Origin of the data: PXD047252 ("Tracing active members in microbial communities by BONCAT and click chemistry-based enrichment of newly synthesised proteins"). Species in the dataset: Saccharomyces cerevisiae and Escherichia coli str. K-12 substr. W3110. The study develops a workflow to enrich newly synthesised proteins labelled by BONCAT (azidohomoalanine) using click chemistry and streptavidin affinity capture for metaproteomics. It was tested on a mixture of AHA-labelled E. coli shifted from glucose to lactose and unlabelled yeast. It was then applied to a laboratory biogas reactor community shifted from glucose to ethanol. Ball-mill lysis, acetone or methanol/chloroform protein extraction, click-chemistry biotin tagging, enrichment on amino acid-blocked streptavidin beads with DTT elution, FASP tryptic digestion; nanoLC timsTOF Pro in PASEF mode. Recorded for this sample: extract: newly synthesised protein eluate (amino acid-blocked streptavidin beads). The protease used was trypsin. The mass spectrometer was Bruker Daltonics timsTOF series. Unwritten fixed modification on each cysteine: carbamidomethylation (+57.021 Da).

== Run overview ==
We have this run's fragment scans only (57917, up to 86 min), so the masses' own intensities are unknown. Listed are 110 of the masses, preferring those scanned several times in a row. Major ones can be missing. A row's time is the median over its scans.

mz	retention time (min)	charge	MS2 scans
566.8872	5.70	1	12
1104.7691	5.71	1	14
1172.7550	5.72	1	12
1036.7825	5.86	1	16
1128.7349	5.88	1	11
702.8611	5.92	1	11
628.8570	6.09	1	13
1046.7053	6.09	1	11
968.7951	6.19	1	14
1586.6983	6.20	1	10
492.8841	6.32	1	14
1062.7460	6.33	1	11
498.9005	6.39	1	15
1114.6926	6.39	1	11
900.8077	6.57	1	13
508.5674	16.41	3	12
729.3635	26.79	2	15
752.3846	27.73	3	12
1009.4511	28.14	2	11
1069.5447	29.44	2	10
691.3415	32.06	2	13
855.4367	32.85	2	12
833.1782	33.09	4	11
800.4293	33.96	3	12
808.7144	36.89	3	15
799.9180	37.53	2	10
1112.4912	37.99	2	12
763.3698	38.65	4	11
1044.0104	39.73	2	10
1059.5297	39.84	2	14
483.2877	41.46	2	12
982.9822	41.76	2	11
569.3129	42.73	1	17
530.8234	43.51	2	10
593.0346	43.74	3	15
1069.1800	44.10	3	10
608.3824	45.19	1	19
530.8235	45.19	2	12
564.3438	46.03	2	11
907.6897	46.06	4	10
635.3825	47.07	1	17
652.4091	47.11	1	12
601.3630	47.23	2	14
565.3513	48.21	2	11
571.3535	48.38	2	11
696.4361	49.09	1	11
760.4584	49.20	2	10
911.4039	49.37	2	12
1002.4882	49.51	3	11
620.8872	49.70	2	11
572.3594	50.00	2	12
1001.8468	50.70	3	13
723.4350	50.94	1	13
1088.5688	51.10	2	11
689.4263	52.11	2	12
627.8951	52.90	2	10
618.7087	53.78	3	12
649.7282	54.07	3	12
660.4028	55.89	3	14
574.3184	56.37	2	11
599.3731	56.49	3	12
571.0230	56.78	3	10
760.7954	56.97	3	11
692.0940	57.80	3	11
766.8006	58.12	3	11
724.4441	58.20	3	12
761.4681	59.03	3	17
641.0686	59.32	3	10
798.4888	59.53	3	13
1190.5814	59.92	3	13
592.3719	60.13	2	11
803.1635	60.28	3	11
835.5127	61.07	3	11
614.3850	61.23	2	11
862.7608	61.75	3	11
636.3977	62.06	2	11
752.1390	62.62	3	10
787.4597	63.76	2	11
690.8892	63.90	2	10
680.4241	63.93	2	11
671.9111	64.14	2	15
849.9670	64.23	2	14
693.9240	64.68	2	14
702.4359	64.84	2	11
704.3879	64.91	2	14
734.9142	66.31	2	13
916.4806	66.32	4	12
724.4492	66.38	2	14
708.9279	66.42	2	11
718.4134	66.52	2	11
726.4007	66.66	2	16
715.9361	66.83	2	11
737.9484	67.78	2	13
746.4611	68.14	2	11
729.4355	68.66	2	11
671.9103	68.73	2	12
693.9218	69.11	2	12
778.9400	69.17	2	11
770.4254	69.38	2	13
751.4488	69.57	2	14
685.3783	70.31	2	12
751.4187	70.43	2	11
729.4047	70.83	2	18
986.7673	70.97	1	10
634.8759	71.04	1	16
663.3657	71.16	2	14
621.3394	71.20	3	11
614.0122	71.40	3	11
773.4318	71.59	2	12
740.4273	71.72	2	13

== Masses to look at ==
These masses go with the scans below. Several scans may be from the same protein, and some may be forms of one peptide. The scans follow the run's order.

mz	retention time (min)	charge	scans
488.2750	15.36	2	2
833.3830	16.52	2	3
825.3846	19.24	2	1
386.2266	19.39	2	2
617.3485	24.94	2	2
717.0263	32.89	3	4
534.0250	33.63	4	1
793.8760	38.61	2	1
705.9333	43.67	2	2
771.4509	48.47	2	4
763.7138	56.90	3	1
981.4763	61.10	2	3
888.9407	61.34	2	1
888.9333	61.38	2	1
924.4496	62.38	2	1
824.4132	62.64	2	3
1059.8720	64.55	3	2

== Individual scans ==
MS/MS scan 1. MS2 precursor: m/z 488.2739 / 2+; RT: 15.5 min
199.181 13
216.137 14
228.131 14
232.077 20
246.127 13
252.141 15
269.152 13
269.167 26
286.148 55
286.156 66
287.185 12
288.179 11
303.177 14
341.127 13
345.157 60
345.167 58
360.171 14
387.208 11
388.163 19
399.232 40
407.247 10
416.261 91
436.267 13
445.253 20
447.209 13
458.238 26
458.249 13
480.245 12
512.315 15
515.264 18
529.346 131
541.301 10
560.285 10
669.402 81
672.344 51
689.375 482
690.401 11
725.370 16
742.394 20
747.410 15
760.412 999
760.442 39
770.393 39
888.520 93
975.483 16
Fragment matches:
303.18 → y2+ +QR
416.26 → y3+ +I
529.35 → y4+ +L
689.38 → y5+ +C
760.41 → y6+ +A
216.14 → b2+ +SK
560.29 → b5+ +ACL
286.15 → y2-NH3+
399.23 → y3-NH3+
512.32 → y4-NH3+
672.34 → y5-NH3+
345.16 → int ACL
360.17 → int KAC
387.21 → int CLI
515.26 → int CLIQ
Assignment: SKACLIQR
Confidence: 0.99
Alternative assignments: -
Protein: ATP phosphoribosyltransferase (hisG, P60757)

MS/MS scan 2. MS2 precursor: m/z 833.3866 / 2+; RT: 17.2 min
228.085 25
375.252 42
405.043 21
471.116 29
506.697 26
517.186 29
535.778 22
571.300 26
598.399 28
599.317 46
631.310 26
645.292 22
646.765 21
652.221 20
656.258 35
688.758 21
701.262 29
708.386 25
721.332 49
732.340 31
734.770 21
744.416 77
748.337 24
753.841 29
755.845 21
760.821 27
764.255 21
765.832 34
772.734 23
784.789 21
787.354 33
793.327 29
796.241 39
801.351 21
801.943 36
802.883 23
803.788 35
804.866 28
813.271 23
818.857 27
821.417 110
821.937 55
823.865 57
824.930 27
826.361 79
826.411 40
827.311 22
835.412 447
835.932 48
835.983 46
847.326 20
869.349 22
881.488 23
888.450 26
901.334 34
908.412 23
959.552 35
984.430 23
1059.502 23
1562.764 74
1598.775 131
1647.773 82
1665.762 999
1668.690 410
Fragment matches:
744.42 → y6+
959.55 → y8+ +SK
517.19 → b9-NH3++
1665.76 → parent+
Assignment: DGEM[Oxidation]EESKQQLIDK
Confidence: 0.60
Alternative assignments: -
Protein: ATP phosphoribosyltransferase (hisG, P60757), if the peptide is right

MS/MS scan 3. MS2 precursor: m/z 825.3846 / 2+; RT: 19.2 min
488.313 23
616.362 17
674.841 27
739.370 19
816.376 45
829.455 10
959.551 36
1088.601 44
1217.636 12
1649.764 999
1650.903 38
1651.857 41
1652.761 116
Fragment matches:
488.31 → y4+
616.36 → y5+ +Q
959.55 → y8+ +SKQ
1088.60 → y9+ +E
1217.64 → y10+ +E
674.84 → y11++ +M
739.37 → y12++ +E
816.38 → parent-H2O++
1649.76 → parent+
Assignment: DGEMEESKQQLIDK
Confidence: 0.99
Alternative assignments: -
Protein: ATP phosphoribosyltransferase (hisG, P60757)

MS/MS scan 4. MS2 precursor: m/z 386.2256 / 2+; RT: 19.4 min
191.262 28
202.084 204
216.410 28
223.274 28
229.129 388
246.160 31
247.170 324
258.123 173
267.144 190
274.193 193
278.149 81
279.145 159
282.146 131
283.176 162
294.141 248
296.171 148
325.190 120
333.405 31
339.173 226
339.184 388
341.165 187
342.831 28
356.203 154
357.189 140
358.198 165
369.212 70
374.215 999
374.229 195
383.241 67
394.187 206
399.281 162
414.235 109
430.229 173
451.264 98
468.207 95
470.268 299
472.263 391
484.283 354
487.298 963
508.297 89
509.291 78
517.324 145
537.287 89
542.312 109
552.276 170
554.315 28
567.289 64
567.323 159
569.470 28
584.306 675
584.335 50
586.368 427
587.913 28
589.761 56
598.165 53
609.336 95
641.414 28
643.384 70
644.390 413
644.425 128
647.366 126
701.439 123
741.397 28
Fragment matches:
374.22 → y3+ +QAR
487.30 → y4+ +I
586.37 → y5+ +V
643.38 → y6+ +G
229.13 → y2-NH3+
356.20 → y3-H2O+
357.19 → y3-NH3+
470.27 → y4-NH3+
267.14 → b3-H2O+
Assignment: QGVIQAR
Confidence: 0.99
Alternative assignments: -
Protein: ATP phosphoribosyltransferase (hisG, P60757)

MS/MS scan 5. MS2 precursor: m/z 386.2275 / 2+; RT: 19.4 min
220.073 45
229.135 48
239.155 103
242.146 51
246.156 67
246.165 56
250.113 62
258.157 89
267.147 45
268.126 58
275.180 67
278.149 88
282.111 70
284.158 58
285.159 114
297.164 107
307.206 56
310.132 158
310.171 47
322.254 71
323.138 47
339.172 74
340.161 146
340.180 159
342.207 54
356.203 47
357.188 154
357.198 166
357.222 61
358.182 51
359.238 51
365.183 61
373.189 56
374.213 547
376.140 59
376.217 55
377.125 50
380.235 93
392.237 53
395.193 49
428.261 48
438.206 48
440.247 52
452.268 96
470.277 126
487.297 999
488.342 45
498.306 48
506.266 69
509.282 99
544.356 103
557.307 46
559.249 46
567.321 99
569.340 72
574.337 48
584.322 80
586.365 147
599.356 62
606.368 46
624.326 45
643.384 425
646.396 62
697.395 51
The same precursor as scan 4 and at about the same time. The peaks in common include that scan's y3+, y4+, y5+ and y6+.
Fragment matches:
246.16 → y2+ +AR
374.21 → y3+ +Q
487.30 → y4+ +I
586.37 → y5+ +V
643.38 → y6+ +G
285.16 → b3+ +QGV
356.20 → y3-H2O+
357.19 → y3-NH3+
470.28 → y4-NH3+
569.34 → y5-NH3+
267.15 → b3-H2O+
268.13 → b3-NH3+
Assignment: QGVIQAR
Confidence: 0.99
Alternative assignments: -
Protein: ATP phosphoribosyltransferase (hisG, P60757)

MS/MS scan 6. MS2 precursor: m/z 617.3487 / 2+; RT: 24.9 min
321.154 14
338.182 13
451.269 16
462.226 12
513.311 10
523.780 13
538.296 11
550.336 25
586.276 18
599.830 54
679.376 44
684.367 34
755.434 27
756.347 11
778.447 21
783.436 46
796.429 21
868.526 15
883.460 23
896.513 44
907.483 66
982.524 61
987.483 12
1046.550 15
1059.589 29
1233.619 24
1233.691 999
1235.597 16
Fragment matches:
338.18 → y2+ +YR
451.27 → y3+ +I
550.34 → y4+ +V
679.38 → y5+ +E
778.45 → y6+ +V
907.48 → y7+ +E
684.37 → b6+
783.44 → b7+ +V
896.51 → b8+ +I
1059.59 → b9+ +Y
321.15 → y2-NH3+
1046.55 → y8-NH3+
523.78 → y8-NH3++
538.30 → b5-NH3+
868.53 → a8+
1233.69 → parent+
Assignment: GLREVEVIYR
Confidence: 0.99
Alternative assignments: -
Protein: ATP phosphoribosyltransferase (hisG, P60757)

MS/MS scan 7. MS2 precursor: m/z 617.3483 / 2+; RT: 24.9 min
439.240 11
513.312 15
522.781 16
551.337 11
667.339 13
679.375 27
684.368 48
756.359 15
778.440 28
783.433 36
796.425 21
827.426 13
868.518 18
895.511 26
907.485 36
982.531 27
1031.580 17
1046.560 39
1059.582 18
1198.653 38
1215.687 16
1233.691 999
Same precursor as scan 6 and at about the same time. Shared peaks include that scan's b6+, b7+, b9+, y5+, y6+ and y7+.
Fragment matches:
679.38 → y5+
778.44 → y6+ +V
907.49 → y7+ +E
684.37 → b6+
783.43 → b7+ +V
1059.58 → b9+ +IY
1046.56 → y8-NH3+
667.34 → b6-NH3+
1031.58 → a9+
1233.69 → parent+
Assignment: GLREVEVIYR
Confidence: 0.99
Alternative assignments: -
Protein: ATP phosphoribosyltransferase (hisG, P60757)

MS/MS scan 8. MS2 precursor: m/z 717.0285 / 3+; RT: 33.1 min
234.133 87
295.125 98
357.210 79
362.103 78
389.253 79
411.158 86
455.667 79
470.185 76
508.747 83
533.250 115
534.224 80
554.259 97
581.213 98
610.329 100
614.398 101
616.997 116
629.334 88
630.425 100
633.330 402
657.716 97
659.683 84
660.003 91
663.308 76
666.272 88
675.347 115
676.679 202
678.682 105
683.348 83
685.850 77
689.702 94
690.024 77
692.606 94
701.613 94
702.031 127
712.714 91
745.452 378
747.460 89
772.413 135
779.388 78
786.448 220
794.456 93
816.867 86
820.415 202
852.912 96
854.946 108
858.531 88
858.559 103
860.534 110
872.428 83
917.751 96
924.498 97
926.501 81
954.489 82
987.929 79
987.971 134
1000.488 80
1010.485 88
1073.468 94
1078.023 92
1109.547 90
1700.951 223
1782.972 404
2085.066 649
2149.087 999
Fragment matches:
389.25 → y3+ +LTR
630.43 → y5+ +KL
745.45 → y6+ +D
858.53 → y7+ +I
786.45 → y13++
1700.95 → y14+ +E
924.50 → y15++ +M[Oxidation]
659.68 → y16+++ +E
678.68 → y17+++ +G
987.97 → b17++
581.21 → b10-NH3++
Assignment: DGEM[Oxidation]EESKQQLIDKLLTR
Confidence: 0.90
Alternative assignments: -
Protein: ATP phosphoribosyltransferase (hisG, P60757)

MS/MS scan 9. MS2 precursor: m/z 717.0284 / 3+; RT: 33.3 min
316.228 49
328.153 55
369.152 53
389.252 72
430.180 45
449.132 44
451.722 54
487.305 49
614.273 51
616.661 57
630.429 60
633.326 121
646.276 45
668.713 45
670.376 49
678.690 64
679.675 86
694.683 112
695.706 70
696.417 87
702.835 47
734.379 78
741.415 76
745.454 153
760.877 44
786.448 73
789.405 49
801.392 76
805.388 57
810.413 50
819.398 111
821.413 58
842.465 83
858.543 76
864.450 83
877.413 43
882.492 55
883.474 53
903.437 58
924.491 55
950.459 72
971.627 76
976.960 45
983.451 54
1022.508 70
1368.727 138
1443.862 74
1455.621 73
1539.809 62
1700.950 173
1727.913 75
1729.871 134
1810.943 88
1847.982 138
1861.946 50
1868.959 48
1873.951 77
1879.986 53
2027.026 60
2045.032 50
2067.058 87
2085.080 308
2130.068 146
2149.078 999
The same precursor as scan 8 and at about the same time. The peaks in common include that scan's y3+, y5+, y6+, y7+, y13++, y14+, y15++ and y17+++.
Fragment matches:
389.25 → y3+ +LTR
630.43 → y5+ +KL
745.45 → y6+ +D
858.54 → y7+ +I
971.63 → y8+ +L
786.45 → y13++
1700.95 → y14+ +E
1847.98 → y15+ +M[Oxidation]
924.49 → y15++
678.69 → y17+++ +GE
449.13 → b4+
646.28 → b11++
1873.95 → b16+
842.47 → y14-NH3++
2149.08 → parent+
Assignment: DGEM[Oxidation]EESKQQLIDKLLTR
Confidence: 0.99
Alternative assignments: -
Protein: ATP phosphoribosyltransferase (hisG, P60757)

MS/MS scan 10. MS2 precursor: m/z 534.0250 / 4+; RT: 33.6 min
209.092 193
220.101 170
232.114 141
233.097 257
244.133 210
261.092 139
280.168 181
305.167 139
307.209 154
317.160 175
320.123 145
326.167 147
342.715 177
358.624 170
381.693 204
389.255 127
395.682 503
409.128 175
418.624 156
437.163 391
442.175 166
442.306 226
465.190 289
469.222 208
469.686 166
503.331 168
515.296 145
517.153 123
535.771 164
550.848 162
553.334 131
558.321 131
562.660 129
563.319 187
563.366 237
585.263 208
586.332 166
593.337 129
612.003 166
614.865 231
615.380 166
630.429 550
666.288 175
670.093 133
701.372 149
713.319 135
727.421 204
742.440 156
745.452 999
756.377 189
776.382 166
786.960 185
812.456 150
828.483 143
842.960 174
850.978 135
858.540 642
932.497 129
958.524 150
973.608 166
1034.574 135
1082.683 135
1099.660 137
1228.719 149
Relative to scan 9, the neutral mass is about 15.99 Da lighter. Recurring here: scan 9's y3+, y5+, y6+ and y7+.
Fragment matches:
389.26 → y3+ +LTR
630.43 → y5+ +KL
745.45 → y6+ +D
858.54 → y7+ +I
850.98 → y14++
307.21 → y5-NH3++
Assignment: DGEMEESKQQLIDKLLTR
Confidence: 0.90
Alternative assignments: -
Protein: ATP phosphoribosyltransferase (hisG, P60757)

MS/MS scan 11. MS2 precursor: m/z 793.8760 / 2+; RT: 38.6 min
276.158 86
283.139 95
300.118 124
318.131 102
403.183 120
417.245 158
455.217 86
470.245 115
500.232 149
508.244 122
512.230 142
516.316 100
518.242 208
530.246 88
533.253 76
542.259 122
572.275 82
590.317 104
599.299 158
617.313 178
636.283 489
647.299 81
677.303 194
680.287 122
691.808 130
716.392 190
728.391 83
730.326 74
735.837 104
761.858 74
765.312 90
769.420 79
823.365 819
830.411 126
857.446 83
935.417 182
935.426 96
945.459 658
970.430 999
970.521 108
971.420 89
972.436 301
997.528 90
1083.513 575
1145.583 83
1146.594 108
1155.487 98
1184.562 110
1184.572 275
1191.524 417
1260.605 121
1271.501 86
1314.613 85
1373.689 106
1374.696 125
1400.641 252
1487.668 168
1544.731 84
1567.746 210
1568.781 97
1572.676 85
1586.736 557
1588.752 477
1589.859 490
Fragment matches:
276.16 → y2+ +EK
508.24 → y4+ +TM
823.37 → y6+ +WE
970.43 → y7+ +F
1083.51 → y8+ +L
542.26 → y8++
1184.56 → y9+ +T
1400.64 → y11+ +SE
1487.67 → y12+ +S
403.18 → b4+
617.31 → b6+ +TL
533.25 → y8-H2O++
691.81 → y11-H2O++
599.30 → b6-H2O+
1586.74 → parent+
300.12 → int SET-H2O
318.13 → int SET
Assignment: VSSETLFWETMEK
Confidence: 0.99
Alternative assignments: -
Protein: ATP phosphoribosyltransferase (hisG, P60757)

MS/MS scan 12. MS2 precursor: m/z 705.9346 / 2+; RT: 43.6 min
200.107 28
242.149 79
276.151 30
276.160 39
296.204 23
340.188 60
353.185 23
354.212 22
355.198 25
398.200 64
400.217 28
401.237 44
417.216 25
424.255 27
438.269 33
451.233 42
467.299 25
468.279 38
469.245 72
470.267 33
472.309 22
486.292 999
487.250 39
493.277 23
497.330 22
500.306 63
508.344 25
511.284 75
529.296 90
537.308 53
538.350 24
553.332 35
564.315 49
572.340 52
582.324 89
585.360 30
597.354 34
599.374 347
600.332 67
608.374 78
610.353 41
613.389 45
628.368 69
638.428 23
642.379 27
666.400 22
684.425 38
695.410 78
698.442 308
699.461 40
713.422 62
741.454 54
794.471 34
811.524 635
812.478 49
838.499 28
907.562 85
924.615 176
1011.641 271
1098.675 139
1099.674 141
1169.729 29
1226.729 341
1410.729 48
Fragment matches:
276.15 → y2+ +EK
486.29 → y4+ +PI
599.37 → y5+ +L
698.44 → y6+ +V
811.52 → y7+ +L
924.62 → y8+ +I
1011.64 → y9+ +S
1098.68 → y10+ +S
585.36 → y11++ +A
1226.73 → y12+ +G
242.15 → b3+ +ALG
400.22 → b5+ +AS
487.25 → b6+ +S
600.33 → b7+ +I
713.42 → b8+ +L
812.48 → b9+ +V
468.28 → y4-H2O+
469.25 → b6-H2O+
582.32 → b7-H2O+
695.41 → b8-H2O+
794.47 → b9-H2O+
907.56 → b10-H2O+
572.34 → a7+
340.19 → int PIE
401.24 → int SSIL
1099.67 → y10+ iso1
Assignment: ALGASSILVLPIEK
Confidence: 0.99
Alternative assignments: -
Protein: ATP phosphoribosyltransferase (hisG, P60757)

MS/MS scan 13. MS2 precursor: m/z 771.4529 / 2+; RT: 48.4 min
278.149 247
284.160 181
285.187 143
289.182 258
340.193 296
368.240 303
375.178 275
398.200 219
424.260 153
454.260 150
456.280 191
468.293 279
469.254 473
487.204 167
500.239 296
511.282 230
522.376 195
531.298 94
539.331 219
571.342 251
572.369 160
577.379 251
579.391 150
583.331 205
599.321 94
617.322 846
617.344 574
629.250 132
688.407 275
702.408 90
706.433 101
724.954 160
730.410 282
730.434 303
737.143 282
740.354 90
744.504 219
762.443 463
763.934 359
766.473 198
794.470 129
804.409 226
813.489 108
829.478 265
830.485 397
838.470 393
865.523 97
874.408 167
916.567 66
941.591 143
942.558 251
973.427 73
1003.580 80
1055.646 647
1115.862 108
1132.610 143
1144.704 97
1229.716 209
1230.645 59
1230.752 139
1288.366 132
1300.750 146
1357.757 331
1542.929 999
Against scan 12, the neutral mass is about 131.04 Da heavier. Moved by the same mass: that scan's y4+ to 617.32 (y5+ here), y5+ to 730.41 (y6+ here), y6+ to 829.48 (y7+ here), y7+ to 942.56 (y8+ here), y8+ to 1055.65 (y9+ here).
Fragment matches:
278.15 → y2+ +KM
617.32 → y5+ +PIE
730.41 → y6+ +L
829.48 → y7+ +V
942.56 → y8+ +L
1055.65 → y9+ +I
1229.72 → y11+ +SS
1300.75 → y12+ +A
1357.76 → y13+ +G
599.32 → y5-H2O+
794.47 → b9-H2O+
688.41 → b14-NH3++
762.44 → parent-H2O++
Assignment: ALGASSILVLPIEKM
Confidence: 0.99
Alternative assignments: -
Protein: ATP phosphoribosyltransferase (hisG, P60757)

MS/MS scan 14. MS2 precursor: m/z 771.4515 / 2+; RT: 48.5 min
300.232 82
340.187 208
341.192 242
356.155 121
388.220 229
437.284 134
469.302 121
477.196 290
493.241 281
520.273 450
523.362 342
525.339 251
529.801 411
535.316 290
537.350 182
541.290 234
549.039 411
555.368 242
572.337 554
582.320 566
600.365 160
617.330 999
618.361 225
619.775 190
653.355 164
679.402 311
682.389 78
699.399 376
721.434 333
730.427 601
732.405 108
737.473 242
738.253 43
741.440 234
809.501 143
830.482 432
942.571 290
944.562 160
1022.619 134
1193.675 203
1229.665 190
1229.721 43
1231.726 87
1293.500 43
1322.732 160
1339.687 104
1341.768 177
Same precursor as scan 13 and at about the same time. The peaks in common include that scan's y5+, y6+, y8+ and y11+.
Fragment matches:
520.27 → y4+
617.33 → y5+ +P
730.43 → y6+ +L
942.57 → y8+ +LV
1229.72 → y11+ +SSI
679.40 → y13++ +GA
1022.62 → b11+
582.32 → b7-H2O+
340.19 → int PIE
Assignment: ALGASSILVLPIEKM
Confidence: 0.60
Alternative assignments: -
Protein: ATP phosphoribosyltransferase (hisG, P60757), if the peptide is right

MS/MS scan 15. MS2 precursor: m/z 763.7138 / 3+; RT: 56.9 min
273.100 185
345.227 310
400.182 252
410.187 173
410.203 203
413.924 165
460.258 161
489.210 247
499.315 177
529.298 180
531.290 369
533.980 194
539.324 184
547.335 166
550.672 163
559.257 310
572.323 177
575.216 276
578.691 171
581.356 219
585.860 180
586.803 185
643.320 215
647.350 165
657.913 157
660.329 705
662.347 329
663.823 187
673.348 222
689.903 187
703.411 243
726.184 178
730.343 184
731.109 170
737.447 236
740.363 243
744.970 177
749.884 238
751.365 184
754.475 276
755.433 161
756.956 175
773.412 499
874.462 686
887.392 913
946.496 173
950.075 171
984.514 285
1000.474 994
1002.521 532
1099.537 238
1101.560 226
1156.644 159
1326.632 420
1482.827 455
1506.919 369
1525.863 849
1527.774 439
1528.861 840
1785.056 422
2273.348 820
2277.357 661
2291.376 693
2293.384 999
Fragment matches:
345.23 → y3+ +GLR
460.26 → y4+ +N[Deamidated]
531.29 → y5+ +A
660.33 → y6+ +E
773.41 → y7+ +L
874.46 → y8+ +T
1002.52 → y10+ +GA
887.39 → b9+
1000.47 → b10+ +L
1099.54 → b11+ +V
984.51 → y10-H2O+
586.80 → y12-H2O++
410.20 → b5-H2O+
1326.63 → b14-H2O+
Assignment: AGLADAICDLVSTGATLEAN[Deamidated]GLR
Confidence: 0.90
Alternative assignments: -
Protein: ATP phosphoribosyltransferase (hisG, P60757)

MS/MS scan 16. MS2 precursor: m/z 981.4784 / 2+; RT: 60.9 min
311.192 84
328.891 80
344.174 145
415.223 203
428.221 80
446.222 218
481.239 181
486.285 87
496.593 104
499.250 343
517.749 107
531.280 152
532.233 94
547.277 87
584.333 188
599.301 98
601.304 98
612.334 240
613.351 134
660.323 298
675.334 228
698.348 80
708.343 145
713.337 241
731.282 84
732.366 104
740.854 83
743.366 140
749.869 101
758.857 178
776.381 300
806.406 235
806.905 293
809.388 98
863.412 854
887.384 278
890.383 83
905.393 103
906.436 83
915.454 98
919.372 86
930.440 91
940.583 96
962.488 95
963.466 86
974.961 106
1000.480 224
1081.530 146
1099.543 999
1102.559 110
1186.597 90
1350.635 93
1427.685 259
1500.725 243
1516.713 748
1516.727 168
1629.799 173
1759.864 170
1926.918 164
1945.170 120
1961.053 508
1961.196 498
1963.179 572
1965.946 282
Against scan 15, this peptide measures about 327.18 Da lighter. Shared peaks include that scan's b9+, b10+ and b11+. Shifted by that mass: that scan's y8+ to 547.28 (y5+ here), y10+ to 675.33 (y7+ here).
Fragment matches:
446.22 → y4+
547.28 → y5+ +T
675.33 → y7+ +GA
776.38 → y8+ +T
863.41 → y9+ +S
962.49 → y10+ +V
1350.64 → y13+ +CDL
428.22 → b5+
499.25 → b6+ +A
612.33 → b7+ +I
887.38 → b9+ +CD
1000.48 → b10+ +L
1099.54 → b11+ +V
1186.60 → b12+ +S
1516.73 → b16+
1629.80 → b17+ +L
481.24 → b6-H2O+
1081.53 → b11-H2O+
415.22 → int DLVS
Assignment: AGLADAICDLVSTGATLEAN
Confidence: 0.99
Alternative assignments: -
Protein: ATP phosphoribosyltransferase (hisG, P60757)

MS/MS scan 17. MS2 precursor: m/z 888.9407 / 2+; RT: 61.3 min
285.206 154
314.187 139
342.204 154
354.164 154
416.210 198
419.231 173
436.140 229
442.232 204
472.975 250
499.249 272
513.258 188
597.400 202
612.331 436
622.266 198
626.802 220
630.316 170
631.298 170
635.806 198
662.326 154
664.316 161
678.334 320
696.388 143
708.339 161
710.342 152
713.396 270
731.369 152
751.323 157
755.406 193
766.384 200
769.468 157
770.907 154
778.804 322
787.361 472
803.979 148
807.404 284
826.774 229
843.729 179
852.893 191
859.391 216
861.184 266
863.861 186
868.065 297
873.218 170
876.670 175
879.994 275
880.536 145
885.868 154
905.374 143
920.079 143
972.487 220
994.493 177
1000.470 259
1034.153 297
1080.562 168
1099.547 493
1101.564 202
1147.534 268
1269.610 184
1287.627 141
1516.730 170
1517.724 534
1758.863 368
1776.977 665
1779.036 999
Against scan 16, the neutral mass is about 185.08 Da lighter. Recurring here: scan 16's b6+, b7+, b10+, b11+ and b16+. Moved by the same mass: that scan's y9+ to 678.33 (y7+ here).
Fragment matches:
678.33 → y7+
499.25 → b6+
612.33 → b7+ +I
1000.47 → b10+ +CDL
1099.55 → b11+ +V
1287.63 → b13+ +ST
1516.73 → b16+ +GAT
1147.53 → y11-H2O+
1517.72 → y15-H2O+
1269.61 → b13-H2O+
972.49 → a10+
Assignment: AGLADAICDLVSTGATLE
Confidence: 0.75
Alternative assignments: -
Protein: ATP phosphoribosyltransferase (hisG, P60757), if the peptide is right

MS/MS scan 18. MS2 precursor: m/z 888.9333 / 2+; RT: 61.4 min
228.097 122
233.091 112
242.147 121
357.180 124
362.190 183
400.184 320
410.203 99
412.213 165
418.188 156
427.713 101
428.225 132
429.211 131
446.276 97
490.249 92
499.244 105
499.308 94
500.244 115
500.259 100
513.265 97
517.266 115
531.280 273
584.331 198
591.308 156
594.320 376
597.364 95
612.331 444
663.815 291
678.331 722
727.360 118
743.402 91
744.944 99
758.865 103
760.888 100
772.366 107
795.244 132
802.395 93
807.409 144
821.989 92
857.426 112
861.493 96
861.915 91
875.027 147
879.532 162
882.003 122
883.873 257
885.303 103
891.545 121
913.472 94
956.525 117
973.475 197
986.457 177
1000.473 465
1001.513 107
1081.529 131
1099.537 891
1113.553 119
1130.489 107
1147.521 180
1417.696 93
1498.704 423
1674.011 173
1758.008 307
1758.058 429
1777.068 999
Relative to scan 16, the neutral mass is about 185.09 Da lighter. The peaks in common include that scan's b6+, b7+, b10+ and b11+. Moved by the same mass: scan 16's y5+ to 362.19 (y3+ here), y7+ to 490.25 (y5+ here), y9+ to 678.33 (y7+ here).
Fragment matches:
362.19 → y3+ +TLE
490.25 → y5+ +GA
591.31 → y6+ +T
678.33 → y7+ +S
242.15 → b3+ +AGL
499.24 → b6+ +ADA
612.33 → b7+ +I
772.37 → b8+ +C
1000.47 → b10+ +DL
1099.54 → b11+ +V
1147.52 → y11-H2O+
410.20 → b5-H2O+
594.32 → b7-H2O+
1081.53 → b11-H2O+
1498.70 → b16-H2O+
Assignment: AGLADAICDLVSTGATLE
Confidence: 0.99
Alternative assignments: -
Protein: ATP phosphoribosyltransferase (hisG, P60757)

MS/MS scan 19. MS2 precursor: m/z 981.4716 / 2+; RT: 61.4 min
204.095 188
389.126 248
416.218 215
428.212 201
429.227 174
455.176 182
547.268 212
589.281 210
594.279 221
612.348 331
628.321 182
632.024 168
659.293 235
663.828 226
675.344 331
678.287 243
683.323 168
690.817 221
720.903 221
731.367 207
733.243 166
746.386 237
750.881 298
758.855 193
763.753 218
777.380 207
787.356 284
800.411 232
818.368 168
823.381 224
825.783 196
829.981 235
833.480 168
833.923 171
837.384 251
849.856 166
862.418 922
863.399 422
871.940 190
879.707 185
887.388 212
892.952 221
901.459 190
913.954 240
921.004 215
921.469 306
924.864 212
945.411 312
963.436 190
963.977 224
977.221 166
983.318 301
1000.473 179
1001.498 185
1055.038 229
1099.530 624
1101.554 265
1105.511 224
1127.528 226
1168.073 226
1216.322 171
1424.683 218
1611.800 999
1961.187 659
Same precursor as scan 16 and at about the same time. Shared peaks include scan 16's b5+, b9+, b10+, b11+, y5+, y7+ and y9+.
Fragment matches:
204.10 → y2+ +AN
547.27 → y5+ +TLE
675.34 → y7+ +GA
863.40 → y9+ +ST
428.21 → b5+
887.39 → b9+
1000.47 → b10+ +L
1099.53 → b11+ +V
1611.80 → b17-H2O+
Assignment: AGLADAICDLVSTGATLEAN
Confidence: 0.70
Alternative assignments: -
Protein: ATP phosphoribosyltransferase (hisG, P60757), if the peptide is right

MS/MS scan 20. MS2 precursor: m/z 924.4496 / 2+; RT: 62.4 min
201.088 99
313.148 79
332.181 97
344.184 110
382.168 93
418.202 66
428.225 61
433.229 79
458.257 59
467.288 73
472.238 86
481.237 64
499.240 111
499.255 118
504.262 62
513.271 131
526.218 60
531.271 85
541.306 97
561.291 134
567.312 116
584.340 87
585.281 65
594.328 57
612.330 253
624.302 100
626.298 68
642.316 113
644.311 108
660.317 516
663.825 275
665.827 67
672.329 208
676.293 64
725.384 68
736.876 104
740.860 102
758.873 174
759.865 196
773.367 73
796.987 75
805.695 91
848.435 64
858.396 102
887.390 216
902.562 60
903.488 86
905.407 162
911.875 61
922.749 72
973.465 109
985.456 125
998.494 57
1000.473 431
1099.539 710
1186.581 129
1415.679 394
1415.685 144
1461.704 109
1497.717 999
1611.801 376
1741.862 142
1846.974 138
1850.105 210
Against scan 18, this peptide measures about 71.03 Da heavier. The peaks in common include scan 18's b6+, b7+, b10+ and b11+. Shifted by that mass: that scan's y3+ to 433.23 (y4+ here), y5+ to 561.29 (y6+ here).
Fragment matches:
332.18 → y3+ +LEA
433.23 → y4+ +T
504.26 → y5+ +A
561.29 → y6+ +G
848.44 → y9+ +VST
499.26 → b6+
612.33 → b7+ +I
887.39 → b9+ +CD
1000.47 → b10+ +L
1099.54 → b11+ +V
1186.58 → b12+ +S
1415.69 → b15+ +TGA
201.09 → y2-H2O+
481.24 → b6-H2O+
594.33 → b7-H2O+
1611.80 → b17-H2O+
584.34 → a7+
344.18 → int TLE
Assignment: AGLADAICDLVSTGATLEA
Confidence: 0.99
Alternative assignments: -
Protein: ATP phosphoribosyltransferase (hisG, P60757)

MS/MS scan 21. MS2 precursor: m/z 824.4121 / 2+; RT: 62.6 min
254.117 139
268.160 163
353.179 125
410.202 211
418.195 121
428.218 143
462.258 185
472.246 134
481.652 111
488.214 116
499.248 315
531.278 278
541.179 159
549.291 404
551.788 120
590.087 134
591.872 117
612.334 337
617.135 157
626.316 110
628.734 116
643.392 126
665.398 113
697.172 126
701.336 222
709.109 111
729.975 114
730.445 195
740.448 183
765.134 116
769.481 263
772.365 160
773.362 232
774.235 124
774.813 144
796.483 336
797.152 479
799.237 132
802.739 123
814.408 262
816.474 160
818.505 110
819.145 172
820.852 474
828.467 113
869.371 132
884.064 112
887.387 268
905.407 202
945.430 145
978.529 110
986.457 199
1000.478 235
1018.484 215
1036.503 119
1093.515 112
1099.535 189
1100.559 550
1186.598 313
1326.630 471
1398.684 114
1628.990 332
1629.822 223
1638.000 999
Against scan 18, the neutral mass is about 129.04 Da lighter. Shared peaks include that scan's b6+, b7+, b8+, b10+ and b11+. Shifted by that mass: that scan's y6+ to 462.26 (y5+ here), y7+ to 549.29 (y6+ here).
Fragment matches:
462.26 → y5+
549.29 → y6+ +S
1036.50 → y10+
428.22 → b5+
499.25 → b6+ +A
612.33 → b7+ +I
772.37 → b8+ +C
887.39 → b9+ +D
1000.48 → b10+ +L
1099.54 → b11+ +V
1186.60 → b12+ +S
531.28 → y6-H2O+
1018.48 → y10-H2O+
410.20 → b5-H2O+
869.37 → b9-H2O+
1326.63 → b14-H2O+
Assignment: AGLADAICDLVSTGATL
Confidence: 0.99
Alternative assignments: -
Protein: ATP phosphoribosyltransferase (hisG, P60757)

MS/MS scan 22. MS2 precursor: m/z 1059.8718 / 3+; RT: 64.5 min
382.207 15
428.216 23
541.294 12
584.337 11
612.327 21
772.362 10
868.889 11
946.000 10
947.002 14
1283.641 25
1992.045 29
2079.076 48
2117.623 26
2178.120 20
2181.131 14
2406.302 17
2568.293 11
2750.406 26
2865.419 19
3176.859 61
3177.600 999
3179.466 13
Relative to scan 16, this peptide measures about 1215.65 Da heavier. The peaks in common include scan 16's b5+ and b7+. Moved by the same mass: that scan's y8+ to 1992.05 (y18+ here), y9+ to 2079.08 (y19+ here), y10+ to 2178.12 (y20+ here).
Fragment matches:
946.00 → y17++
1992.05 → y18+ +T
2079.08 → y19+ +S
2178.12 → y20+ +V
1283.64 → y23++ +CDL
2750.41 → y25+ +AI
2865.42 → y26+ +D
428.22 → b5+
612.33 → b7+ +AI
772.36 → b8+ +C
584.34 → a7+
3177.60 → parent+
Assignment: AGLADAICDLVSTGATLEAN[Deamidated]GLREVEVIYR
Confidence: 0.65
Alternative assignments: -
Protein: ATP phosphoribosyltransferase (hisG, P60757), if the peptide is right

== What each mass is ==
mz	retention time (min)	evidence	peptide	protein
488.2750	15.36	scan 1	SKACLIQR	hisG
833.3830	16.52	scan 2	DGEM[Oxidation]EESKQQLIDK (uncertain)	hisG, if the peptide is right
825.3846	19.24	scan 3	DGEMEESKQQLIDK	hisG
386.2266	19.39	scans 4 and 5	QGVIQAR	hisG
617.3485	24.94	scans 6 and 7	GLREVEVIYR	hisG
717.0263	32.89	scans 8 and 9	DGEM[Oxidation]EESKQQLIDKLLTR	hisG
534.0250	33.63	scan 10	DGEMEESKQQLIDKLLTR	hisG
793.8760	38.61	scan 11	VSSETLFWETMEK	hisG
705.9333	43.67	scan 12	ALGASSILVLPIEK	hisG
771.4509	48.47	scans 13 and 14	ALGASSILVLPIEKM	hisG
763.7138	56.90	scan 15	AGLADAICDLVSTGATLEAN[Deamidated]GLR	hisG
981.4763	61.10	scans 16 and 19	AGLADAICDLVSTGATLEAN	hisG
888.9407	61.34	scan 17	AGLADAICDLVSTGATLE (uncertain)	hisG, if the peptide is right
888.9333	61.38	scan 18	AGLADAICDLVSTGATLE	hisG
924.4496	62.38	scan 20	AGLADAICDLVSTGATLEA	hisG
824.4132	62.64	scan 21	AGLADAICDLVSTGATL	hisG
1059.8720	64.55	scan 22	AGLADAICDLVSTGATLEAN[Deamidated]GLREVEVIYR (uncertain)	hisG, if the peptide is right

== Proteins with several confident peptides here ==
- Scans 1, 3, 4, 5, 6, 7, 8, 9, 10, 11, 12, 13, 15, 16, 18, 20 and 21: 13 peptides of ATP phosphoribosyltransferase (hisG, P60757). These scans cover residues 161-216, 218-224, 268-280 and 283-297 of its 299 residues. Scans 2, 14, 17, 19 and 22 may belong here too.